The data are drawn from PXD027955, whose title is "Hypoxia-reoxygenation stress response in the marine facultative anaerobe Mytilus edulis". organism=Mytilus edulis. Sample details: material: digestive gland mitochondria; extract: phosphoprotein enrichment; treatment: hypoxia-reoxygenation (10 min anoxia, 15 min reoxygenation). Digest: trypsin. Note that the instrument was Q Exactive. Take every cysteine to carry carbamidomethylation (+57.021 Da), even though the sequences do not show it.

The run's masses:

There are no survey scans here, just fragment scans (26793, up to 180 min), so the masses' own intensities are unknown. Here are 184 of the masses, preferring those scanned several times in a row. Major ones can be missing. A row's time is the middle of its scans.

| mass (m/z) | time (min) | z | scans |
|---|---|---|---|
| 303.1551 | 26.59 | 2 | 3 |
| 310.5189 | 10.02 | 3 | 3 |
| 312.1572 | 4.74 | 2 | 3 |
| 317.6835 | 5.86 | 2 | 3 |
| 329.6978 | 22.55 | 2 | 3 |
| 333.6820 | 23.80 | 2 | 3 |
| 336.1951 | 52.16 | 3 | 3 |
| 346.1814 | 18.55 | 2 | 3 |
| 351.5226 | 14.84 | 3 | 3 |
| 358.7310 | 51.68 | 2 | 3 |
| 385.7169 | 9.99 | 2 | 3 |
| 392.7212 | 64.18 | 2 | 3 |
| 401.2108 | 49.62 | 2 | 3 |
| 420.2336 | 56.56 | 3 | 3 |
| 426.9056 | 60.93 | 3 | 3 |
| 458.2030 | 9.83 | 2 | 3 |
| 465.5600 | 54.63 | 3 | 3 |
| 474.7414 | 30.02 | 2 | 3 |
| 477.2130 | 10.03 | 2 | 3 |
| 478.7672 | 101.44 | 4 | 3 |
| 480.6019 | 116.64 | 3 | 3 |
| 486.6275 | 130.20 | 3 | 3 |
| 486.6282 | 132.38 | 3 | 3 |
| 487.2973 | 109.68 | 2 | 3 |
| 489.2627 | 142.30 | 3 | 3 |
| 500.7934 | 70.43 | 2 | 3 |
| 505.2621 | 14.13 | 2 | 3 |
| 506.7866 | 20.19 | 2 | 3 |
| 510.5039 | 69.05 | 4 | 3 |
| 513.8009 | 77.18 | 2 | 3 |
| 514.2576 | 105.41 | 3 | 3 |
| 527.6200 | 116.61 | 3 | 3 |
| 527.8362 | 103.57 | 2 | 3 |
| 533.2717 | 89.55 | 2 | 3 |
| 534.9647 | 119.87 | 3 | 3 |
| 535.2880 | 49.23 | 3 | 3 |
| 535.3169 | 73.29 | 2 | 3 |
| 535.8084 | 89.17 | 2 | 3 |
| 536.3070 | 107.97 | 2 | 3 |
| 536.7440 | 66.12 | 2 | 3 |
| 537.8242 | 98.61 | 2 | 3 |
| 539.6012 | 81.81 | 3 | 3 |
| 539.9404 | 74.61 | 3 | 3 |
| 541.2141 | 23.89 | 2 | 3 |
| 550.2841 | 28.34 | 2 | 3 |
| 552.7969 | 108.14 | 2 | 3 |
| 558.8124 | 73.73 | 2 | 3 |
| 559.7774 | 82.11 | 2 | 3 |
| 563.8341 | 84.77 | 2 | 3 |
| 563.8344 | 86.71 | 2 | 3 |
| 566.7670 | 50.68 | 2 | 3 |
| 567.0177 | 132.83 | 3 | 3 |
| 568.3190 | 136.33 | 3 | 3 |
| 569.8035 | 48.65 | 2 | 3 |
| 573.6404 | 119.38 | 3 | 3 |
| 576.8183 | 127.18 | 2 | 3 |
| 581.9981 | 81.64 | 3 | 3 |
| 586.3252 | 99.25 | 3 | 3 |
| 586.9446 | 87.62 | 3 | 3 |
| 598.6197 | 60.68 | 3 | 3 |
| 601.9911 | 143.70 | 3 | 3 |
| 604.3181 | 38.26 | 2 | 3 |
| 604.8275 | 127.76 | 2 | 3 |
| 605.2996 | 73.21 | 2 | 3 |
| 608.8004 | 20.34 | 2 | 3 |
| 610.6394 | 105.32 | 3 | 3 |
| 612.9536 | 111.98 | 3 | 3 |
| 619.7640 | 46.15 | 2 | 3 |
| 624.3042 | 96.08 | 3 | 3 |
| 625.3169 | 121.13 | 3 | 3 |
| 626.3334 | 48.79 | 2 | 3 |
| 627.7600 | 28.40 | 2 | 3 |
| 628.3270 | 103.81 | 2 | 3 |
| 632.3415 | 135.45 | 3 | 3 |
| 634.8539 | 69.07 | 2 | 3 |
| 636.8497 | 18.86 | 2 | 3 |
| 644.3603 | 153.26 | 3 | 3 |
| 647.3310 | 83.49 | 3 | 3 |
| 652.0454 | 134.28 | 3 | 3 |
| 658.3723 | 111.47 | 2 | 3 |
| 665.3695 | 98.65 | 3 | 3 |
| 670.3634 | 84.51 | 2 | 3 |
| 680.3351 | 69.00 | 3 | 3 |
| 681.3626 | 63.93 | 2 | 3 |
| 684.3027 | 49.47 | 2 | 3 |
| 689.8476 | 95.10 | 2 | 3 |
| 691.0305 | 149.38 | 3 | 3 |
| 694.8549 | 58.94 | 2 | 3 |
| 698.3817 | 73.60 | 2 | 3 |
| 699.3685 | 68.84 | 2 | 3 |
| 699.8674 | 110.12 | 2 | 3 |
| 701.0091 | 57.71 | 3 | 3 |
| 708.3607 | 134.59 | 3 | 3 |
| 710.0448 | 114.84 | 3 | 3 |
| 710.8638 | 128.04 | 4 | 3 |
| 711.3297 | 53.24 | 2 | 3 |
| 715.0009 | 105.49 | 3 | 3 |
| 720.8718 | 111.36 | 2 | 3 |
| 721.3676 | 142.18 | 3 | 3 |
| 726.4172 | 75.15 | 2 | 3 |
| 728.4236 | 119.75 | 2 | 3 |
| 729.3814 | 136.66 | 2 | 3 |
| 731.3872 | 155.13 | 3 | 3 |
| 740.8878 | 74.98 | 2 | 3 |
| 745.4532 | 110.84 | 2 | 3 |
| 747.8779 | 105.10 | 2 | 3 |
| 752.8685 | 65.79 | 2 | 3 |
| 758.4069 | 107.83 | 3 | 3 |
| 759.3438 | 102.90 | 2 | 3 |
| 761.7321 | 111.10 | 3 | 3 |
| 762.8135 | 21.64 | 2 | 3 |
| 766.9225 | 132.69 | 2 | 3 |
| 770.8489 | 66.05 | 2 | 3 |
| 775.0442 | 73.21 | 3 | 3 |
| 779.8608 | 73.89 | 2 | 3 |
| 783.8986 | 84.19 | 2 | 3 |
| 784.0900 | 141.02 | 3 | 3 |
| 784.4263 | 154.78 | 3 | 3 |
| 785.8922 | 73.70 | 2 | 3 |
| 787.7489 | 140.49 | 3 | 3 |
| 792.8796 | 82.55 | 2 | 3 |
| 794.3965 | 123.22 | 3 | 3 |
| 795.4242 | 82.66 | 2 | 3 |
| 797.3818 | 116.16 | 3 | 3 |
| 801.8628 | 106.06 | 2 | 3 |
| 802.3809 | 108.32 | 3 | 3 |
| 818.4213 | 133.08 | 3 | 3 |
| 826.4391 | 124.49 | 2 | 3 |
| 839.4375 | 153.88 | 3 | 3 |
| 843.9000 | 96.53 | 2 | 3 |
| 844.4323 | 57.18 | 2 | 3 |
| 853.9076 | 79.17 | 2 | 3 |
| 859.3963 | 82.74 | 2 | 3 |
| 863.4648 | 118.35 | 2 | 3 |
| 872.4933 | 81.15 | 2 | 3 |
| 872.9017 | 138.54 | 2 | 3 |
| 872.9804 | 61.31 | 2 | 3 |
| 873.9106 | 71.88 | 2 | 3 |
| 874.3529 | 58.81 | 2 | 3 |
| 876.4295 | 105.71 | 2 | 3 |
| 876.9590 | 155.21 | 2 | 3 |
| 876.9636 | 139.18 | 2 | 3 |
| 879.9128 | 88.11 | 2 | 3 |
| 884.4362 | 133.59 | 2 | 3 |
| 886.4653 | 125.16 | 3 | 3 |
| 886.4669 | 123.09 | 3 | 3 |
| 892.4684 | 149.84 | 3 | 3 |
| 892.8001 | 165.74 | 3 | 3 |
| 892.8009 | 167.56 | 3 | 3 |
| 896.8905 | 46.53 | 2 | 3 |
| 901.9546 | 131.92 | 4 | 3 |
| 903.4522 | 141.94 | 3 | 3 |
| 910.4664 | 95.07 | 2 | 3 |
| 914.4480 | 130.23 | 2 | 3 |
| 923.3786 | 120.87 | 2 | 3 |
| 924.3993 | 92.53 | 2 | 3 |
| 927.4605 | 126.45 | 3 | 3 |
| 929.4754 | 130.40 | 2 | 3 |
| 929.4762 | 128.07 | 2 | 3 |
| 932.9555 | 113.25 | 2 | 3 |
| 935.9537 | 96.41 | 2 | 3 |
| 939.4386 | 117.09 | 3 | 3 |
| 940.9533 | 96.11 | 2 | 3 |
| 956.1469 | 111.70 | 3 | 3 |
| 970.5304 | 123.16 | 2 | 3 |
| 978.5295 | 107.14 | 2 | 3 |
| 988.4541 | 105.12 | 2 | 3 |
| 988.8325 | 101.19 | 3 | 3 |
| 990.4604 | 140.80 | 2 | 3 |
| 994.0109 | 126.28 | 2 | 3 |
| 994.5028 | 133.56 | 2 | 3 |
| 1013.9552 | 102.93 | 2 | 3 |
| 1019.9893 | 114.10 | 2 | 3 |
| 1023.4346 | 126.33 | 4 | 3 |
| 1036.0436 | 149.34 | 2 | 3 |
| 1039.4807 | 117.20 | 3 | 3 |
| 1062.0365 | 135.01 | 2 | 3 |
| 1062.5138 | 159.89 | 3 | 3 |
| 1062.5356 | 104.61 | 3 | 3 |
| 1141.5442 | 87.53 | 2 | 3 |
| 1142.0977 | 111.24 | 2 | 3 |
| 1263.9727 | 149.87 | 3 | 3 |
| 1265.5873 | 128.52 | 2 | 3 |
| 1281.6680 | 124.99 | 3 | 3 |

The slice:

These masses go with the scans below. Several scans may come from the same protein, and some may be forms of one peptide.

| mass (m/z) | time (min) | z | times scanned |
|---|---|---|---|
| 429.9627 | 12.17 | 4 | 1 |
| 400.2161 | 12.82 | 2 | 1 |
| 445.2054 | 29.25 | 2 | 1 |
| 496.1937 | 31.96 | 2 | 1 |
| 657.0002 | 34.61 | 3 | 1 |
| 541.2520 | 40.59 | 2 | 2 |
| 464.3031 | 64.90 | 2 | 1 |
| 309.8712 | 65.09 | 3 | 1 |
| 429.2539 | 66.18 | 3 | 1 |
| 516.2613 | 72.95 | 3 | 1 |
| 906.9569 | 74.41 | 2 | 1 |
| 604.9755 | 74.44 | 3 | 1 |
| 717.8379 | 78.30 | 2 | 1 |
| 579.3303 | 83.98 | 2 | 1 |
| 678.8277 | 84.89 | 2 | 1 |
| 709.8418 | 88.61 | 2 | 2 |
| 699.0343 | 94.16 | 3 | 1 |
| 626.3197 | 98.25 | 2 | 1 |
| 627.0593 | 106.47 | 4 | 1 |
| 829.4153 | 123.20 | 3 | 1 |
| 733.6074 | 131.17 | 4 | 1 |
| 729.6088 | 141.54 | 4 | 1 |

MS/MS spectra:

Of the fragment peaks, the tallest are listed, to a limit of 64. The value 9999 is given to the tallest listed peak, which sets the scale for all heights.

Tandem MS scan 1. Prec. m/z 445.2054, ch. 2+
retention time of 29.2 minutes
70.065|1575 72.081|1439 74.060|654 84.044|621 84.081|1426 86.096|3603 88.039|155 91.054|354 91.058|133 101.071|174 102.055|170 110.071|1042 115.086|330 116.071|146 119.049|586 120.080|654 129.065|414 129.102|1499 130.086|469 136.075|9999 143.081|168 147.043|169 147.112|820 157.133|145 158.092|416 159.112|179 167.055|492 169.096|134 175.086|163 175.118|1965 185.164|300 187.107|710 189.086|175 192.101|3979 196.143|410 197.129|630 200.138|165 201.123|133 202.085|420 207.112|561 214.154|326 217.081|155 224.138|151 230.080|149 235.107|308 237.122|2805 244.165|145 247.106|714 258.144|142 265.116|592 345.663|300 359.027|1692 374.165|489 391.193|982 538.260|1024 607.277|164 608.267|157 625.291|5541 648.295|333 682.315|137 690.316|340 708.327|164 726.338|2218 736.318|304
Candidate sequences: {"YTSFSER": "confident"}
From: Uncharacterized protein (MEDL_69058, A0A8S3VLH6)
Explained peaks: y1 at 175.118; y3 at 391.193; y4 at 538.260; y5 at 625.291; y6 at 726.338; b2 at 265.116; y1-NH3 at 158.092; y3-NH3 at 374.165; y5-H2O at 607.277; y5-NH3 at 608.267; y6-H2O at 708.327; b2-H2O at 247.106; a2 at 237.122; int TS at 189.086; int SF-CO at 207.112; int SE at 217.081; int SF at 235.107; immonium T at 74.060; immonium E-H2O at 84.044; immonium E at 102.055; immonium F at 120.080; immonium Y at 136.075

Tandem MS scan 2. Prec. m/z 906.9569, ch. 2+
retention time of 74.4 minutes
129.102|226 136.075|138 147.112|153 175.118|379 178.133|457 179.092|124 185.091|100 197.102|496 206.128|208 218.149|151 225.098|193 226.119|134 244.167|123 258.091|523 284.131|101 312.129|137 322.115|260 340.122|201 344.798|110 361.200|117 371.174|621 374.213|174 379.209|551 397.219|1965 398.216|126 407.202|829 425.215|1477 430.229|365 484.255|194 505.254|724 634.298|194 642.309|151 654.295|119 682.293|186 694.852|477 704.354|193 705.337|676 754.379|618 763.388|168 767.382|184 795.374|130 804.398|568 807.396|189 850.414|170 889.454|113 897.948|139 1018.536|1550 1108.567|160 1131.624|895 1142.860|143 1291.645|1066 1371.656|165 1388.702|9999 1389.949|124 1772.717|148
Candidate sequences: {"LSSHPCIITVAEMGAAR": "confident"}
From: TRAP1 (MEDL_12079, A0A8S3QNR0)
Explained peaks: y1 at 175.118; y4 at 374.213; y5 at 505.254; y6 at 634.298; y7 at 705.337; y8 at 804.398; y10 at 1018.536; y11 at 1131.624; y12 at 1291.645; y13 at 1388.702; y13++ at 694.852; y14++ at 763.388; y16++ at 850.414; b4 at 425.215; b6 at 682.293; b7 at 795.374; b10 at 1108.567; y13-NH3 at 1371.656; y14-H2O++ at 754.379; b4-H2O at 407.202; a4 at 397.219; a7 at 767.382; p-H2O++ at 897.948; int SH-CO at 197.102; int SH at 225.098; int PC at 258.091; int SSH at 312.129; int PCI at 371.174; int PCII at 484.255

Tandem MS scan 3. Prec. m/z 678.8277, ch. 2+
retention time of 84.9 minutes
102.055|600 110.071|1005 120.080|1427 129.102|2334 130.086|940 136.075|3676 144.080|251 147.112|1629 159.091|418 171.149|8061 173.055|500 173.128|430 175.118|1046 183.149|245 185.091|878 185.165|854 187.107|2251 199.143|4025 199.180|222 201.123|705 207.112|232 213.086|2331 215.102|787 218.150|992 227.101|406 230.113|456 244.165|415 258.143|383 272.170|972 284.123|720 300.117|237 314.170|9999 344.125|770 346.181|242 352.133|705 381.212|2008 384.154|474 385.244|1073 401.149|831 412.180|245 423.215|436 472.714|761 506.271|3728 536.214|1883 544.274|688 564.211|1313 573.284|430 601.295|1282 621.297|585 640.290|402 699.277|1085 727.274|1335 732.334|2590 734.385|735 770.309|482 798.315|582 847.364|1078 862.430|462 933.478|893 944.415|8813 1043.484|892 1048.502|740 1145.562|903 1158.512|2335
Candidate sequences: {"VVDVPDM[Oxidation]GYFAK": "confident"}
From: Long-chain-fatty-acid--CoA ligase (MEDL_50360, A0A8S3U202)
Explained peaks: y1 at 147.112; y2 at 218.150; y6 at 732.334; y7 at 847.364; y8 at 944.415; y8++ at 472.714; y9 at 1043.484; y10 at 1158.512; b2 at 199.143; b3 at 314.170; y1-H2O at 129.102; y1-NH3 at 130.086; y2-NH3 at 201.123; a2 at 171.149; int PD-CO at 185.091; int VD-CO at 187.107; int PD at 213.086; int VD at 215.102; int PDM[Oxidation]GYF at 727.274; immonium F at 120.080; immonium Y at 136.075

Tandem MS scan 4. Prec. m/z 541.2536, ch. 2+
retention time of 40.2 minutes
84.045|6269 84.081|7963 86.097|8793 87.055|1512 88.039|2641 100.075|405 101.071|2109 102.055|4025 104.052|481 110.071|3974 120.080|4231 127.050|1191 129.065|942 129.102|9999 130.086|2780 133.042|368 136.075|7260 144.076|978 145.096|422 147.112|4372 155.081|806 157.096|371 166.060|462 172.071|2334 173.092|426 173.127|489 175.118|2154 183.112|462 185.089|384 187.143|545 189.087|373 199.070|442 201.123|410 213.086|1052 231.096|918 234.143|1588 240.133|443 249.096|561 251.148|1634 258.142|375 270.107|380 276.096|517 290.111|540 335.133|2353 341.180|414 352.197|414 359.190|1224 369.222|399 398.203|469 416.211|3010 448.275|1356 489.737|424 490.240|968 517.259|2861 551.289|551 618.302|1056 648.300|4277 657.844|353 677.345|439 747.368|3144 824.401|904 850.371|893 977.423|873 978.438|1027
Candidate sequences: {"NGYVMTGPDK": "confident"}
From: Uncharacterized protein (MEDL_69058, A0A8S3VLH6)
Explained peaks: y1 at 147.112; y3 at 359.190; y4 at 416.211; y5 at 517.259; y6 at 648.300; y7 at 747.368; b2 at 172.071; b3 at 335.133; y1-H2O at 129.102; y1-NH3 at 130.086; y3-H2O at 341.180; y4-H2O at 398.203; a1 at 87.055; a2 at 144.076; int GPD at 270.107; immonium K-NH3 at 84.081; immonium D at 88.039; immonium M at 104.052; immonium Y at 136.075

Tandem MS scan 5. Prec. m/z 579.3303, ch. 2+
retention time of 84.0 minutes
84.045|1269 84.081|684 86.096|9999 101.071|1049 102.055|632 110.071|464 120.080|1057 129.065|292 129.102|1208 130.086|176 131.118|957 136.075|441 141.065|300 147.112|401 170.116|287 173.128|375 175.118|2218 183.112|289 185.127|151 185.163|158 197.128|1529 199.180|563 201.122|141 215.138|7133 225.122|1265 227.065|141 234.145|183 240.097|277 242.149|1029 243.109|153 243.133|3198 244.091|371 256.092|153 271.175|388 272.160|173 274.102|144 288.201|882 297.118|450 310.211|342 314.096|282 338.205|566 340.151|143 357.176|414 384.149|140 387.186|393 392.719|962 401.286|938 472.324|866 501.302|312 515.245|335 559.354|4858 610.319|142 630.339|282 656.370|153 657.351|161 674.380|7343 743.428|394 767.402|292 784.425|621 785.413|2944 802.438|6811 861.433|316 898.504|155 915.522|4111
Candidate sequences: {"ELLQDSALIR": "confident"}
From: TRAP1 (MEDL_12079, A0A8S3QNR0)
Explained peaks: y1 at 175.118; y2 at 288.201; y3 at 401.286; y4 at 472.324; y5 at 559.354; y6 at 674.380; y7 at 802.438; y8 at 915.522; b2 at 243.133; y2-NH3 at 271.175; y6-H2O at 656.370; y6-NH3 at 657.351; y7-H2O at 784.425; y7-NH3 at 785.413; y7-H2O++ at 392.719; y8-NH3 at 898.504; b2-H2O at 225.122; b3-H2O at 338.205; a1 at 102.055; a2 at 215.138; int AL at 185.127; int LQ at 242.149; int QD at 244.091; int DSA-H2O at 256.092; int SAL at 272.160; int DSA at 274.102; int LQD at 357.176; int DSAL at 387.186; immonium E-H2O at 84.045; immonium L/I at 86.096; immonium Q at 101.071

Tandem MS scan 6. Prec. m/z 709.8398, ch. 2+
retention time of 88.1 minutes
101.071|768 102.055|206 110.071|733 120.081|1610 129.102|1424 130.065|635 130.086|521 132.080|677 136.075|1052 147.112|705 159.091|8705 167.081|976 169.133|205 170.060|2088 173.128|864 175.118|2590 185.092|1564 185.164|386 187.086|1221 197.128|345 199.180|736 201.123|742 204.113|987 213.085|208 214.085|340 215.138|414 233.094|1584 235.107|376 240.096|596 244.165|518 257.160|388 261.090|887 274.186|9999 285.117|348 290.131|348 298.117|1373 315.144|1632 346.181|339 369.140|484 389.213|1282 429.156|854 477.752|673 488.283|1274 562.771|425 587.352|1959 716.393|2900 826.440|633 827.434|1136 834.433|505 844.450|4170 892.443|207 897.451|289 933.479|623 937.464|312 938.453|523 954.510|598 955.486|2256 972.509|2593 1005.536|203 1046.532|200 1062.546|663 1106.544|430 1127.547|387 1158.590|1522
Candidate sequences: {"EMWQQEVVDVR": "confident"}
From: phosphoenolpyruvate carboxykinase (GTP) (MEDL_62346, A0A8S3VAP4)
Explained peaks: y1 at 175.118; y2 at 274.186; y3 at 389.213; y4 at 488.283; y5 at 587.352; y6 at 716.393; y7 at 844.450; y8 at 972.509; y9 at 1158.590; b2 at 261.090; y2-NH3 at 257.160; y7-H2O at 826.440; y8-NH3 at 955.486; y8-H2O++ at 477.752; b3-H2O at 429.156; a1 at 102.055; a2 at 233.094; int WQ at 315.144; immonium Q at 101.071; immonium W at 159.091

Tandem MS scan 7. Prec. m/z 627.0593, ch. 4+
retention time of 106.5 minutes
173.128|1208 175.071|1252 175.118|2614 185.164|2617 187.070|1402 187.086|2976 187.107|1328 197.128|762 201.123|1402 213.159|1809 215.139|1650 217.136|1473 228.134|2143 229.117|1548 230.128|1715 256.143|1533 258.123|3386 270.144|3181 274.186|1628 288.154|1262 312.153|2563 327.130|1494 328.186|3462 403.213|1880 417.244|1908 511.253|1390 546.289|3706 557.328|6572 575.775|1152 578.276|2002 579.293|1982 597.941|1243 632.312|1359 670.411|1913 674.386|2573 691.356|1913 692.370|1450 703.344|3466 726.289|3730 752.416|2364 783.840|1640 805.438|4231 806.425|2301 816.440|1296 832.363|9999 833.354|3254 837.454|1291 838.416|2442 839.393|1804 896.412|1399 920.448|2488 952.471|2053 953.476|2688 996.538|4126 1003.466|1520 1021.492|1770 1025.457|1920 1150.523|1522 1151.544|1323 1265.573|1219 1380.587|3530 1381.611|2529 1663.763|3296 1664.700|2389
Candidate sequences: {"SSIVLDVKPWDDETDMKELER": "confident"}
From: EEF1D (MEDL_4208, A0A8S3Q0I9)
Explained peaks: y1 at 175.118; y3 at 417.244; y4 at 546.289; y5 at 674.386; y6 at 805.438; y6++ at 403.213; y7 at 920.448; y8 at 1021.492; y8++ at 511.253; y9 at 1150.523; y9++ at 575.775; y10 at 1265.573; y11 at 1380.587; y12++ at 783.840; y13++ at 832.363; y14++ at 896.412; y14+++ at 597.941; y16++ at 1003.466; b2 at 175.071; b3 at 288.154; b3-H2O at 270.144; int VLD at 328.186

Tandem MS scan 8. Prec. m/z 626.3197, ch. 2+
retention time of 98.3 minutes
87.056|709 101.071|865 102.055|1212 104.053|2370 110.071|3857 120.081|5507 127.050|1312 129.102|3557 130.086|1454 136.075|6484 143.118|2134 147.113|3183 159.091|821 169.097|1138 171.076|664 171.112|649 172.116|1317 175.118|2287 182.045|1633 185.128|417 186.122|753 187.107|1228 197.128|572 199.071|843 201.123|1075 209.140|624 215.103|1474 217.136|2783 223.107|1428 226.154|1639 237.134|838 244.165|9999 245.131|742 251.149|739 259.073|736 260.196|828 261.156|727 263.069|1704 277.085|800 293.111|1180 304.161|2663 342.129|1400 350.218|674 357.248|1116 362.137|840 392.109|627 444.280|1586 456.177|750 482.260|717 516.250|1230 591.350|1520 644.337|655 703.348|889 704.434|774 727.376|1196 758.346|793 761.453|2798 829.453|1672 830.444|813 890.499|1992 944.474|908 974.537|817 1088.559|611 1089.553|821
Candidate sequences: {"VDM[Oxidation]EGLFSLPK": "confident"}
From: phosphoenolpyruvate carboxykinase (GTP) (MEDL_62346, A0A8S3VAP4)
Explained peaks: y1 at 147.113; y2 at 244.165; y3 at 357.248; y4 at 444.280; y5 at 591.350; y6 at 704.434; y7 at 761.453; y8 at 890.499; b2 at 215.103; b3 at 362.137; y1-H2O at 129.102; y1-NH3 at 130.086; y2-H2O at 226.154; y10-CH4SO at 1088.559; b9-CH4SO at 944.474; a2 at 187.107; int DM[Oxidation]E at 392.109; immonium E at 102.055; immonium M at 104.053; immonium F at 120.081; y10-CH4SO isotope at 1089.553

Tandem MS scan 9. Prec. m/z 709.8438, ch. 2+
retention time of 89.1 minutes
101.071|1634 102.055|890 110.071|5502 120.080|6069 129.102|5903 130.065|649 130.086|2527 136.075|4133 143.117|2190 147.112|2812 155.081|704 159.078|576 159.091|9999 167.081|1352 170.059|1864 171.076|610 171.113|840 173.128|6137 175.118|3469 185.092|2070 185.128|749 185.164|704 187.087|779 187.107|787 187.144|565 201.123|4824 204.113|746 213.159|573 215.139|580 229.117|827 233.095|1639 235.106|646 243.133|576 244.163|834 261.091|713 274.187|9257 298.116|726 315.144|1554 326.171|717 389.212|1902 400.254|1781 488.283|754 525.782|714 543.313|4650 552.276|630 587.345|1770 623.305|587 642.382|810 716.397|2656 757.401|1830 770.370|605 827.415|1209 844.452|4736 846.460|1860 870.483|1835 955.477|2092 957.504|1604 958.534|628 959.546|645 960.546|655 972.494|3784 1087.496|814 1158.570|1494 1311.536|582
Same precursor as scan 6. Shared peaks include scan 6's y2, y3, y4, y5, y6, y7, y8 and y9.
Candidate sequences: {"EMWQQEVVDVR": "confident"}
From: phosphoenolpyruvate carboxykinase (GTP) (MEDL_62346, A0A8S3VAP4)
Explained peaks: y1 at 175.118; y2 at 274.187; y3 at 389.212; y4 at 488.283; y5 at 587.345; y6 at 716.397; y7 at 844.452; y8 at 972.494; y9 at 1158.570; b2 at 261.091; y7-NH3 at 827.415; y8-NH3 at 955.477; a1 at 102.055; a2 at 233.095; immonium Q at 101.071; immonium W at 159.091

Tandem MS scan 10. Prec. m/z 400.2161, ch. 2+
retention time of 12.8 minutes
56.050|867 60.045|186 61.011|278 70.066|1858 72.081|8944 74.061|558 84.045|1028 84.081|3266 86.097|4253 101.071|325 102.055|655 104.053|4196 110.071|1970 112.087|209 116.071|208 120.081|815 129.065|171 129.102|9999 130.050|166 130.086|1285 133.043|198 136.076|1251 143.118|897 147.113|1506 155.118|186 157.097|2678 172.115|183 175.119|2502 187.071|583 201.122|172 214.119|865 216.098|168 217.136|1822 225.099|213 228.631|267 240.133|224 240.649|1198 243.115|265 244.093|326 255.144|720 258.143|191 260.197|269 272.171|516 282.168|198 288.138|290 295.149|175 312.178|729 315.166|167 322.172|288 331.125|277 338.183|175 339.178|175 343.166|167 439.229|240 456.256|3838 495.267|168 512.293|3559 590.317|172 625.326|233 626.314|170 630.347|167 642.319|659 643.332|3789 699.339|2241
Candidate sequences: {"GVMISHR": "likely"}
From: Long-chain-fatty-acid--CoA ligase (MEDL_50360, A0A8S3U202), if the peptide is right
Explained peaks: y1 at 175.119; y2 at 312.178; y4 at 512.293; y5 at 643.332; y5++ at 322.172; b2 at 157.097; b3 at 288.138; y2-NH3 at 295.149; y4-NH3 at 495.267; y5-H2O at 625.326; y5-NH3 at 626.314; a2 at 129.102; int IS at 201.122; int SH at 225.099; int ISH at 338.183; immonium S at 60.045; immonium V at 72.081; immonium L/I at 86.097; immonium M at 104.053; immonium H at 110.071; immonium R-NH3 at 112.087

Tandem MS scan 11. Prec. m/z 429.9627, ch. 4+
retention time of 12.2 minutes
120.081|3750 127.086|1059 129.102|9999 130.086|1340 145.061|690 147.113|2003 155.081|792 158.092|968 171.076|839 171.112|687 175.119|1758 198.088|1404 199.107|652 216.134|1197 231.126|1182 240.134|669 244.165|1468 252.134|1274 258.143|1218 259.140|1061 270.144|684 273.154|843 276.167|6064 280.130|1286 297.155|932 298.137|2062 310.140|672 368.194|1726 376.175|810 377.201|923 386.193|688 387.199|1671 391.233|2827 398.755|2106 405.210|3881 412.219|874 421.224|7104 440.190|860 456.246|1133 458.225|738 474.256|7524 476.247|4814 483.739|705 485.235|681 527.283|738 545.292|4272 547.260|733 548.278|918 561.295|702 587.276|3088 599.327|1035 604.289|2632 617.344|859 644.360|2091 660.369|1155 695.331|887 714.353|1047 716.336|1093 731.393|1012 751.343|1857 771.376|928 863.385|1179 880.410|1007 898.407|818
Candidate sequences: {"SKGPSDKHEFQAETR": "confident"}
From: TRAP1 (MEDL_12079, A0A8S3QNR0)
Explained peaks: y1 at 175.119; y2 at 276.167; y3 at 405.210; y4 at 476.247; y7 at 880.410; b2 at 216.134; b3 at 273.154; b9++ at 483.739; y1-NH3 at 158.092; y2-NH3 at 259.140; y3-H2O at 387.199; y5-NH3 at 587.276; y7-NH3 at 863.385; b2-NH3 at 199.107; immonium F at 120.081

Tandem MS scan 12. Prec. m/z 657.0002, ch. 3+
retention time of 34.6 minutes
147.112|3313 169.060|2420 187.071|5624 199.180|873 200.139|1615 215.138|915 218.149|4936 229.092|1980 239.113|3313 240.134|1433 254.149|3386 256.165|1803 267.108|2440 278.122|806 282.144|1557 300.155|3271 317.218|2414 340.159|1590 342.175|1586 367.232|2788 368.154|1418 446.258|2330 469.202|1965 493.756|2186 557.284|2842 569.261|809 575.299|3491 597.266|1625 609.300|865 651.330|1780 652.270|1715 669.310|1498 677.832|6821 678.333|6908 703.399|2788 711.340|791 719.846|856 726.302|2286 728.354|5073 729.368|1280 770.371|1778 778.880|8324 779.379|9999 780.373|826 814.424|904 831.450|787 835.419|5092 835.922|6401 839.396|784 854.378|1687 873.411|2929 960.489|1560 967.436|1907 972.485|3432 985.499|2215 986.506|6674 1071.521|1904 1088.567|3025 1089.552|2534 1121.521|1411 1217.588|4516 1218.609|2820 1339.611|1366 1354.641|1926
Candidate sequences: {"EGIITTHEQEQKEEVAK": "confident"}
From: TRAP1 (MEDL_12079, A0A8S3QNR0)
Explained peaks: y1 at 147.112; y2 at 218.149; y3 at 317.218; y4 at 446.258; y5 at 575.299; y6 at 703.399; y7 at 831.450; y8 at 960.489; y9 at 1088.567; y10 at 1217.588; y10++ at 609.300; y11 at 1354.641; y11++ at 677.832; y12++ at 728.354; y13++ at 778.880; y14++ at 835.419; b2 at 187.071; b3 at 300.155; y2-H2O at 200.139; y5-H2O at 557.284; y7-NH3 at 814.424; y9-NH3 at 1071.521; y11-NH3++ at 669.310; y12-NH3++ at 719.846; y13-NH3++ at 770.371; b2-H2O at 169.060; b3-H2O at 282.144; b10-NH3 at 1121.521; p-NH3+++ at 651.330; int IT at 215.138; int TH at 239.113; int HE at 267.108; int TTH at 340.159; int THE at 368.154; int TTHE at 469.202; y11++ isotope at 678.333; y13++ isotope at 779.379; y14++ isotope at 835.922

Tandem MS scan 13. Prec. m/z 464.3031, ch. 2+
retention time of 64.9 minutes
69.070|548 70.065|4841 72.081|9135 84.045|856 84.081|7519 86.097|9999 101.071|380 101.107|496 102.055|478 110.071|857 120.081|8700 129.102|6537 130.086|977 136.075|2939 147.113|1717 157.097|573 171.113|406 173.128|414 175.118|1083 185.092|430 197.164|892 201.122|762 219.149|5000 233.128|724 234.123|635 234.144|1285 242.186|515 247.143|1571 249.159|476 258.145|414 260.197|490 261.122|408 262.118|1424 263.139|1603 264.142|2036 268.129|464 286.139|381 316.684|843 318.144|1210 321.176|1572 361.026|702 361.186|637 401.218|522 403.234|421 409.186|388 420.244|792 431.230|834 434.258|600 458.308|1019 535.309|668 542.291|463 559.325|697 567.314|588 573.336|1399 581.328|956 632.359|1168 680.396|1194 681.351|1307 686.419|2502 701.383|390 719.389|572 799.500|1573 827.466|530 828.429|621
Candidate sequences: {"KLLDIVAR": "confident"}
From: TRAP1 (MEDL_12079, A0A8S3QNR0)
Explained peaks: y1 at 175.118; y4 at 458.308; y5 at 573.336; y6 at 686.419; y7 at 799.500; b2 at 242.186; a1 at 101.107; immonium V at 72.081; immonium K-NH3 at 84.081; immonium L/I at 86.097
Another precursor seems to contribute: VFNFVSSK/2 at m/z 464.25, with y1 at 147.113; y2 at 234.144; b2 at 247.143; y3 at 321.176; b3 at 361.186; y4 at 420.244; y5 at 567.314; y6 at 681.351; y7 at 828.429

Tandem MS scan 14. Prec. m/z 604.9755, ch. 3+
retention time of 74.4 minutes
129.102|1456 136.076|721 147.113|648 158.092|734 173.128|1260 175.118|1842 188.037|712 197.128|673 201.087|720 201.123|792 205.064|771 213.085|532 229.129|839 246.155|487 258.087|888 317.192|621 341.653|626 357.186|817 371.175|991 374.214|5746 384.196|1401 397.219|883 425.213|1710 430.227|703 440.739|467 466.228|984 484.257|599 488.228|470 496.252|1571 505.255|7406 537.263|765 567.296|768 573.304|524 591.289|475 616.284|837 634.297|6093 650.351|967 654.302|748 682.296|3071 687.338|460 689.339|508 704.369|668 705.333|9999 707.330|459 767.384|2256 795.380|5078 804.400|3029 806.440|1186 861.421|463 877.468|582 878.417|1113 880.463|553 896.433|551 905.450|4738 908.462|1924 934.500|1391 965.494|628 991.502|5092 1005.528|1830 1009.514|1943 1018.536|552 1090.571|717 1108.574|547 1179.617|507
The same neutral mass as scan 2, at another charge and at about the same time. Recurring here: that scan's b10, y1, y4, y5, y6, y7, y8 and y10.
Candidate sequences: {"LSSHPCIITVAEMGAAR": "confident"}
From: TRAP1 (MEDL_12079, A0A8S3QNR0)
Explained peaks: y1 at 175.118; y2 at 246.155; y3 at 317.192; y4 at 374.214; y5 at 505.255; y6 at 634.297; y7 at 705.333; y8 at 804.400; y9 at 905.450; y10 at 1018.536; b2 at 201.123; b4 at 425.213; b6 at 682.296; b6++ at 341.653; b7 at 795.380; b8 at 908.462; b9 at 1009.514; b10 at 1108.574; b11 at 1179.617; y1-NH3 at 158.092; y2-NH3 at 229.129; y4-NH3 at 357.186; y5-NH3 at 488.228; y6-H2O at 616.284; b9-H2O at 991.502; b9-H2O++ at 496.252; b10-H2O at 1090.571; a2 at 173.128; a4 at 397.219; a6 at 654.302; a7 at 767.384; int AE at 201.087; int PCI at 371.175; int PCII at 484.257

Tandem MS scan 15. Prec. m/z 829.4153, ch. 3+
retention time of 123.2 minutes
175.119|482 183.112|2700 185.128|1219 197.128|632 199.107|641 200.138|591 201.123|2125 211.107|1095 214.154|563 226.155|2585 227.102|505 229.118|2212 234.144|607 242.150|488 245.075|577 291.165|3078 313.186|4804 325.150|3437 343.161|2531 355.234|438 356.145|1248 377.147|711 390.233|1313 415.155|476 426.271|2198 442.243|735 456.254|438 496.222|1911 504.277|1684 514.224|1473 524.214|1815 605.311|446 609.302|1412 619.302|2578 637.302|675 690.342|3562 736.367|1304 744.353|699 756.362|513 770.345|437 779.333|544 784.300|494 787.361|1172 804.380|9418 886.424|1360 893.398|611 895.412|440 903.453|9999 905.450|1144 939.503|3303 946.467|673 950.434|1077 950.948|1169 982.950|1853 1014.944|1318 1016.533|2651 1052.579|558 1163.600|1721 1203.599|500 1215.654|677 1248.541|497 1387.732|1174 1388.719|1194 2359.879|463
Candidate sequences: no reliable match

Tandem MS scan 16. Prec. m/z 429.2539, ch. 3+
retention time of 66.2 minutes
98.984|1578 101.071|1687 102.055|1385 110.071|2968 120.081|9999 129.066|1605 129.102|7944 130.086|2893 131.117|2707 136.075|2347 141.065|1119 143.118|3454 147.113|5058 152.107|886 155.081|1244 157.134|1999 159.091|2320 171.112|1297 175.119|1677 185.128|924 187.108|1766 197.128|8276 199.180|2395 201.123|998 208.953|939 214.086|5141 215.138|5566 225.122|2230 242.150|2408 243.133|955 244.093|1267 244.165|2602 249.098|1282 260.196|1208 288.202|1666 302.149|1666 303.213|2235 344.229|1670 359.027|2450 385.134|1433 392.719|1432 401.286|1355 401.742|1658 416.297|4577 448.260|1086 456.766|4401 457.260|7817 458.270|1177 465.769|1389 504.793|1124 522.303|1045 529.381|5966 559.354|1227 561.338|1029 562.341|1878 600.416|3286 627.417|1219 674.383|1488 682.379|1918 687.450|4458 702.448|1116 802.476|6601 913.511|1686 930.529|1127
Against scan 5, this peptide measures about 128.09 Da heavier. Recurring here: scan 5's b2. Shifted by that mass: that scan's y1 to 303.213 (y2 here), y2 to 416.297 (y3 here), y3 to 529.381 (y4 here), y4 to 600.416 (y5 here), y5 to 687.450 (y6 here).
Candidate sequences: {"ELLQDSALIRK": "confident"}
From: TRAP1 (MEDL_12079, A0A8S3QNR0)
Explained peaks: y1 at 147.113; y2 at 303.213; y3 at 416.297; y4 at 529.381; y5 at 600.416; y6 at 687.450; y6++ at 344.229; y7 at 802.476; y7++ at 401.742; y8 at 930.529; y8++ at 465.769; b2 at 243.133; y1-H2O at 129.102; y1-NH3 at 130.086; y8-NH3 at 913.511; y8-H2O++ at 456.766; y8-NH3++ at 457.260; b2-H2O at 225.122; a1 at 102.055; a2 at 215.138; immonium Q at 101.071

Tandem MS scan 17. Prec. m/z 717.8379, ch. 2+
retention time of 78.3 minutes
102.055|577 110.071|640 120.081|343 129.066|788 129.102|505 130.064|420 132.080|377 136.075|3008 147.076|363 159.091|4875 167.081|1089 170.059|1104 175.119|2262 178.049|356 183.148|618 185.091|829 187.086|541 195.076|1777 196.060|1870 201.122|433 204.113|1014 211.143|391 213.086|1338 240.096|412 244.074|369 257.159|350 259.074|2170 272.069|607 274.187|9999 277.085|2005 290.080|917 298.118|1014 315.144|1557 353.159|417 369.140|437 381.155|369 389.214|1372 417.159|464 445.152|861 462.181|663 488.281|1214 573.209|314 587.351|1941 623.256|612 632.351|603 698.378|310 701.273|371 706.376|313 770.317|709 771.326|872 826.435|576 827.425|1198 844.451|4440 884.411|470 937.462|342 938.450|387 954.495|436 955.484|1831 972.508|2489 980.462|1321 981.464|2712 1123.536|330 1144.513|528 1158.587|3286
Against scan 9, the neutral mass is about 15.99 Da heavier. Recurring here: that scan's y1, y2, y3, y4, y5, y7, y8 and y9. Shifted by that mass: that scan's b2 to 277.085.
Candidate sequences: {"EM[Oxidation]WQQEVVDVR": "confident"}
From: phosphoenolpyruvate carboxykinase (GTP) (MEDL_62346, A0A8S3VAP4)
Explained peaks: y1 at 175.119; y2 at 274.187; y3 at 389.214; y4 at 488.281; y5 at 587.351; y7 at 844.451; y8 at 972.508; y9 at 1158.587; b2 at 277.085; y2-NH3 at 257.159; y6-H2O at 698.378; y7-H2O at 826.435; y7-NH3 at 827.425; y8-H2O at 954.495; y8-NH3 at 955.484; b2-CH4SO at 213.086; b2-H2O at 259.074; b3-H2O at 445.152; b4-H2O at 573.209; b5-H2O at 701.273; a1 at 102.055; int WQ at 315.144; int M[Oxidation]WQ at 462.181; immonium W at 159.091

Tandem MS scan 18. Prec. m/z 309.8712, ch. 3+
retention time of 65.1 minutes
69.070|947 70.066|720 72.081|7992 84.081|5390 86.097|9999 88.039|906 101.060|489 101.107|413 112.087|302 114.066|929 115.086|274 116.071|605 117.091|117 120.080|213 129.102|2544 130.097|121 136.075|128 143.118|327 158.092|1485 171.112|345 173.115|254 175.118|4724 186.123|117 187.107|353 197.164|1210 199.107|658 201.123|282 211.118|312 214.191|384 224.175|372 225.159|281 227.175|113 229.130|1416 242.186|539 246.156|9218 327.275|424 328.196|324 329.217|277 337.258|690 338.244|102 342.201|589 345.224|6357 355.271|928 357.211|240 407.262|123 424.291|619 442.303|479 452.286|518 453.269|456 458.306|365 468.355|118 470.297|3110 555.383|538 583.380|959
Same neutral mass as scan 13, at another charge and at about the same time. Recurring here: that scan's b2, y1 and y4.
Candidate sequences: {"KLLDIVAR": "confident"}
From: TRAP1 (MEDL_12079, A0A8S3QNR0)
Explained peaks: y1 at 175.118; y2 at 246.156; y3 at 345.224; y3++ at 173.115; y4 at 458.306; b2 at 242.186; b3 at 355.271; b4 at 470.297; b5 at 583.380; y1-NH3 at 158.092; y2-NH3 at 229.130; y3-NH3 at 328.196; b2-H2O at 224.175; b2-NH3 at 225.159; b3-H2O at 337.258; b3-NH3 at 338.244; b4-H2O at 452.286; b4-NH3 at 453.269; a1 at 101.107; a2 at 214.191; a3 at 327.275; a4 at 442.303; a5 at 555.383; int VA-CO at 143.118; int VA at 171.112; int LL at 227.175; int LLD at 342.201; immonium V at 72.081; immonium K-NH3 at 84.081; immonium L/I at 86.097; immonium D at 88.039; immonium R-NH3 at 112.087

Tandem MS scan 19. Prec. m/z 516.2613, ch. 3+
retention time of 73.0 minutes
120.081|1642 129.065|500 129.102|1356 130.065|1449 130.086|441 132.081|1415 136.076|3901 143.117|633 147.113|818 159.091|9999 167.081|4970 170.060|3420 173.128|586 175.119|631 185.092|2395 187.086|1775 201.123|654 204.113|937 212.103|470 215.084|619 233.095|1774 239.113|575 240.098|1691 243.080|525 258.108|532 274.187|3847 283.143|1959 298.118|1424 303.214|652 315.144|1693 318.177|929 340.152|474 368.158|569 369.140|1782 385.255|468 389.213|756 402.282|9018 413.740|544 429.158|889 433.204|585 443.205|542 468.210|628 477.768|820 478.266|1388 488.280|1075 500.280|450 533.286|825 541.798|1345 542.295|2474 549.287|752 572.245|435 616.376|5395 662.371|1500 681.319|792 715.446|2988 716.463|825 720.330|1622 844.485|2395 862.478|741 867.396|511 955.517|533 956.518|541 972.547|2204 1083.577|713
Relative to scan 9, the neutral mass is about 128.09 Da heavier. Shifted by that mass: scan 9's y1 to 303.214 (y2 here), y2 to 402.282 (y3 here), y4 to 616.376 (y5 here), y5 to 715.446 (y6 here), y6 to 844.485 (y7 here).
Candidate sequences: {"EMWQQEVVDVRK": "confident"}
From: phosphoenolpyruvate carboxykinase (GTP) (MEDL_62346, A0A8S3VAP4)
Explained peaks: y1 at 147.113; y2 at 303.214; y3 at 402.282; y5 at 616.376; y6 at 715.446; y7 at 844.485; y8 at 972.547; y1-H2O at 129.102; y1-NH3 at 130.086; y3-NH3 at 385.255; y4-NH3 at 500.280; y7-H2O++ at 413.740; y8-NH3 at 955.517; y8-H2O++ at 477.768; y8-NH3++ at 478.266; y9-NH3 at 1083.577; y9-H2O++ at 541.798; y9-NH3++ at 542.295; b2-H2O at 243.080; b3-H2O at 429.158; a2 at 233.095; int QE-H2O at 240.098; int QE at 258.108; int WQ at 315.144; int WQQ at 443.205; int WQQE at 572.245; immonium W at 159.091; y8-NH3 isotope at 956.518
Another precursor seems to contribute: YFTWDGNK/2 at m/z 515.74, with y3 at 318.177; y4 at 433.204; y6 at 720.330; y7 at 867.396

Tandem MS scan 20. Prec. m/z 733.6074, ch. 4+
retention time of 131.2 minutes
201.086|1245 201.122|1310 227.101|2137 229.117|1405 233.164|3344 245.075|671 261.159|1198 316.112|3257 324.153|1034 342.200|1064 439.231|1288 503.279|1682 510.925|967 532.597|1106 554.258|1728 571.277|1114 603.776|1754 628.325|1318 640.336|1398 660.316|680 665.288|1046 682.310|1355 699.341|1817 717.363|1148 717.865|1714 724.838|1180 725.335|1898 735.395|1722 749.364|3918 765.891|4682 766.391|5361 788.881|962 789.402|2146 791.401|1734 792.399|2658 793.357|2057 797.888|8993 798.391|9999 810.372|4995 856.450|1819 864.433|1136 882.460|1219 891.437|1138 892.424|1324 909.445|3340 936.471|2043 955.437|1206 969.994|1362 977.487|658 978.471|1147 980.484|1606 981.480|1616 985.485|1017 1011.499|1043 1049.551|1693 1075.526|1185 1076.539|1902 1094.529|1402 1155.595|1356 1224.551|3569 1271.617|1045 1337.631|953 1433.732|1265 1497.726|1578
Candidate sequences: {"KYFDQQVAEDLPPEIM[Oxidation]EELHNLEK": "confident"}
From: phosphoenolpyruvate carboxykinase (GTP) (MEDL_62346, A0A8S3VAP4)
Explained peaks: y4 at 503.279; y5 at 640.336; y7 at 882.460; y8 at 1011.499; y10 at 1271.617; y12 at 1497.726; y12++ at 749.364; y13++ at 797.888; b3 at 439.231; b4 at 554.258; b5 at 682.310; b6 at 810.372; b7 at 909.445; b8 at 980.484; b10 at 1224.551; b11 at 1337.631; y12-CH4SO++ at 717.363; y13-CH4SO++ at 765.891; y13-H2O++ at 788.881; b5-NH3 at 665.288; b6-NH3 at 793.357; b7-H2O at 891.437; b7-NH3 at 892.424; b10-H2O++ at 603.776; b11-H2O++ at 660.316; int AED at 316.112; int PPE at 324.153; y12-CH4SO++ isotope at 717.865; y13-CH4SO++ isotope at 766.391; y13++ isotope at 798.391; b8 isotope at 981.480

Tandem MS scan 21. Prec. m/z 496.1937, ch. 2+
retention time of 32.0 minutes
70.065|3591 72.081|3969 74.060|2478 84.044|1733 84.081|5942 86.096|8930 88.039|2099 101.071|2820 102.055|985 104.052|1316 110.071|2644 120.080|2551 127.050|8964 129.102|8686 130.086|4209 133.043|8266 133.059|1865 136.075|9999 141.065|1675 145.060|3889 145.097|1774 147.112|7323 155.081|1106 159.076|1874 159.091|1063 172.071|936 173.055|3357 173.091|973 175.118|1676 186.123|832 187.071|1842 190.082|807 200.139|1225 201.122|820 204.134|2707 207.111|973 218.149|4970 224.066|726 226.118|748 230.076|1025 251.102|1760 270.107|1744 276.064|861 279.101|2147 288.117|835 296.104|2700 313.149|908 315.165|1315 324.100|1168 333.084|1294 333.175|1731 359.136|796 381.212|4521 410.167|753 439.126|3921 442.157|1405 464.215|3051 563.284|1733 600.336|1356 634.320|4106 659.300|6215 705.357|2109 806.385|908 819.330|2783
Candidate sequences: {"GDCYDYAK": "confident"}
From: TRAP1 (MEDL_12079, A0A8S3QNR0)
Explained peaks: y1 at 147.112; y2 at 218.149; y3 at 381.212; y5 at 659.300; y6 at 819.330; y6++ at 410.167; b2 at 173.055; b3 at 333.084; y1-H2O at 129.102; y1-NH3 at 130.086; y2-H2O at 200.139; y2-NH3 at 201.122; a2 at 145.060; int DCY at 439.126; int YDY at 442.157; immonium K-NH3 at 84.081; immonium D at 88.039; immonium C(cam) at 133.043; immonium Y at 136.075

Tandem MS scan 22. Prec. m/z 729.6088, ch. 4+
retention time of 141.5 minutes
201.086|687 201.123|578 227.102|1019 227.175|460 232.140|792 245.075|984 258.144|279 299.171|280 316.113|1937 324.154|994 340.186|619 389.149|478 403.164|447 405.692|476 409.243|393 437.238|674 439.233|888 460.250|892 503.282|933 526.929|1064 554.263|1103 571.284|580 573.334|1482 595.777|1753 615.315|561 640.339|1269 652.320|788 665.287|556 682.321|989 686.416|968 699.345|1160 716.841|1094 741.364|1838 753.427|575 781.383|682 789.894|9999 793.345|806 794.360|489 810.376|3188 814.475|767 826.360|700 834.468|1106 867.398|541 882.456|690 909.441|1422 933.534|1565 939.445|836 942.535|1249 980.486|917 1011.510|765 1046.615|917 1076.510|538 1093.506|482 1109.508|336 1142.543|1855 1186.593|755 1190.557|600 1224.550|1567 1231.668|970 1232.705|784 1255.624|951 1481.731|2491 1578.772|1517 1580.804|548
Relative to scan 20, the neutral mass is about 15.99 Da lighter. Shared peaks include that scan's b6, b7, b8, b10, y4, y5, y7 and y8. Moved by the same mass, divided by the ion's charge: scan 20's y10 to 1255.624, y12 to 1481.731, y12++ to 741.364, y13++ to 789.894.
Candidate sequences: {"KYFDQQVAEDLPPEIMEELHNLEK": "confident"}
From: phosphoenolpyruvate carboxykinase (GTP) (MEDL_62346, A0A8S3VAP4)
Explained peaks: y4 at 503.282; y5 at 640.339; y6 at 753.427; y7 at 882.456; y8 at 1011.510; y9 at 1142.543; y10 at 1255.624; y12 at 1481.731; y12++ at 741.364; y13 at 1578.772; y13++ at 789.894; y13+++ at 526.929; b3 at 439.233; b4 at 554.263; b5 at 682.321; b6 at 810.376; b6++ at 405.692; b7 at 909.441; b8 at 980.486; b9 at 1109.508; b10 at 1224.550; y2-H2O at 258.144; y13-NH3++ at 781.383; b5-NH3 at 665.287; b6-NH3 at 793.345; int AE at 201.086; int PE at 227.102; int ED at 245.075; int QVA at 299.171; int AED at 316.113; int PPE at 324.154; int PEI at 340.186; int LPPE at 437.238

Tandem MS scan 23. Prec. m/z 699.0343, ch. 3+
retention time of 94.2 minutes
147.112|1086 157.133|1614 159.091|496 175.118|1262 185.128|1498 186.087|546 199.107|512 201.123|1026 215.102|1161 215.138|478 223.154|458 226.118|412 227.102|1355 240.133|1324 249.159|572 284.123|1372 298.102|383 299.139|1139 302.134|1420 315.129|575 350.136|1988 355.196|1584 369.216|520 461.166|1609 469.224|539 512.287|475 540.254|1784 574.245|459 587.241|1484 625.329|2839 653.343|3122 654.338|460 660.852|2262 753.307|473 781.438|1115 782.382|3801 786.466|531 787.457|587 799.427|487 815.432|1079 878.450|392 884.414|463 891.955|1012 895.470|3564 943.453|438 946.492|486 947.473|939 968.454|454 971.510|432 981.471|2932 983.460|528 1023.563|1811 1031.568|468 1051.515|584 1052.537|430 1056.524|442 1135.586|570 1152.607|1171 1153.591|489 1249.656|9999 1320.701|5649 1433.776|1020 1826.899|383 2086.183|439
Candidate sequences: {"LAQGEYIAPEKIEIAYMR": "confident"}
From: Long-chain-fatty-acid--CoA ligase (MEDL_50360, A0A8S3U202)
Explained peaks: y1 at 175.118; y3 at 469.224; y4 at 540.254; y5 at 653.343; y6 at 782.382; y7 at 895.470; y8 at 1023.563; y8++ at 512.287; y9 at 1152.607; y10 at 1249.656; y10++ at 625.329; y11 at 1320.701; y11++ at 660.852; y12 at 1433.776; y15++ at 891.955; b2 at 185.128; y7-NH3 at 878.450; y9-NH3 at 1135.586; y16-NH3++ at 947.473; a2 at 157.133; int QG at 186.087; int PE-CO at 199.107; int PE at 227.102; int QGE at 315.129; int GEY at 350.136; int PEK at 355.196

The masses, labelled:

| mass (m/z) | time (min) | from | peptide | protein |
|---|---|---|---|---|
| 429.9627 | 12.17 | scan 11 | SKGPSDKHEFQAETR | TRAP1 (A0A8S3QNR0) |
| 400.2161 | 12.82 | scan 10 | GVMISHR (uncertain) | Long-chain-fatty-acid--CoA ligase (A0A8S3U202), if the peptide is right |
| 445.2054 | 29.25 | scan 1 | YTSFSER | Uncharacterized protein (A0A8S3VLH6) |
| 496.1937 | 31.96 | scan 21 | GDCYDYAK | TRAP1 (A0A8S3QNR0) |
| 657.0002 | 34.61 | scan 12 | EGIITTHEQEQKEEVAK | TRAP1 (A0A8S3QNR0) |
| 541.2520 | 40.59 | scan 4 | NGYVMTGPDK | Uncharacterized protein (A0A8S3VLH6) |
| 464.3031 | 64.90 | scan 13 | KLLDIVAR | TRAP1 (A0A8S3QNR0) |
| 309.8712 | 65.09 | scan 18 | KLLDIVAR | TRAP1 (A0A8S3QNR0) |
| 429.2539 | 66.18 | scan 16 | ELLQDSALIRK | TRAP1 (A0A8S3QNR0) |
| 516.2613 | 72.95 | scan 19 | EMWQQEVVDVRK | phosphoenolpyruvate carboxykinase (GTP) (A0A8S3VAP4) |
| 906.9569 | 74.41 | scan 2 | LSSHPCIITVAEMGAAR | TRAP1 (A0A8S3QNR0) |
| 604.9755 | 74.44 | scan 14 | LSSHPCIITVAEMGAAR | TRAP1 (A0A8S3QNR0) |
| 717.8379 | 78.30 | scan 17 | EM[Oxidation]WQQEVVDVR | phosphoenolpyruvate carboxykinase (GTP) (A0A8S3VAP4) |
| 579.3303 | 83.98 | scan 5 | ELLQDSALIR | TRAP1 (A0A8S3QNR0) |
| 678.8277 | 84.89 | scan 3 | VVDVPDM[Oxidation]GYFAK | Long-chain-fatty-acid--CoA ligase (A0A8S3U202) |
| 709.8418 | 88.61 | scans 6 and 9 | EMWQQEVVDVR | phosphoenolpyruvate carboxykinase (GTP) (A0A8S3VAP4) |
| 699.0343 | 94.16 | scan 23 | LAQGEYIAPEKIEIAYMR | Long-chain-fatty-acid--CoA ligase (A0A8S3U202) |
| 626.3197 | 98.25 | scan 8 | VDM[Oxidation]EGLFSLPK | phosphoenolpyruvate carboxykinase (GTP) (A0A8S3VAP4) |
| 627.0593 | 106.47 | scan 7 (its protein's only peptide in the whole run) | SSIVLDVKPWDDETDMKELER | EEF1D (A0A8S3Q0I9) (rests on one peptide) |
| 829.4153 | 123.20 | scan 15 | unknown | - |
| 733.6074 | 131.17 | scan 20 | KYFDQQVAEDLPPEIM[Oxidation]EELHNLEK | phosphoenolpyruvate carboxykinase (GTP) (A0A8S3VAP4) |
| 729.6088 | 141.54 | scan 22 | KYFDQQVAEDLPPEIMEELHNLEK | phosphoenolpyruvate carboxykinase (GTP) (A0A8S3VAP4) |

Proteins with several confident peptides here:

- Scans 1 and 4: 2 peptides of Uncharacterized protein (MEDL_69058, A0A8S3VLH6). These scans cover residues 80-86 and 142-151 of its 800 residues.
- Scans 2, 5, 11, 12, 13, 14, 16, 18 and 21: 7 peptides of TRAP1 (MEDL_12079, A0A8S3QNR0). These scans cover residues 98-120, 280-287, 423-433, 470-486 and 621-637 of its 733 residues.
- Scans 3 and 23: 2 peptides of Long-chain-fatty-acid--CoA ligase (MEDL_50360, A0A8S3U202). These scans cover residues 475-486 and 546-563 of its 682 residues. Scan 10 may belong here too.
- Scans 6, 8, 9, 17, 19, 20 and 22: 4 peptides of phosphoenolpyruvate carboxykinase (GTP) (MEDL_62346, A0A8S3VAP4). These scans cover residues 608-653 of its 659 residues.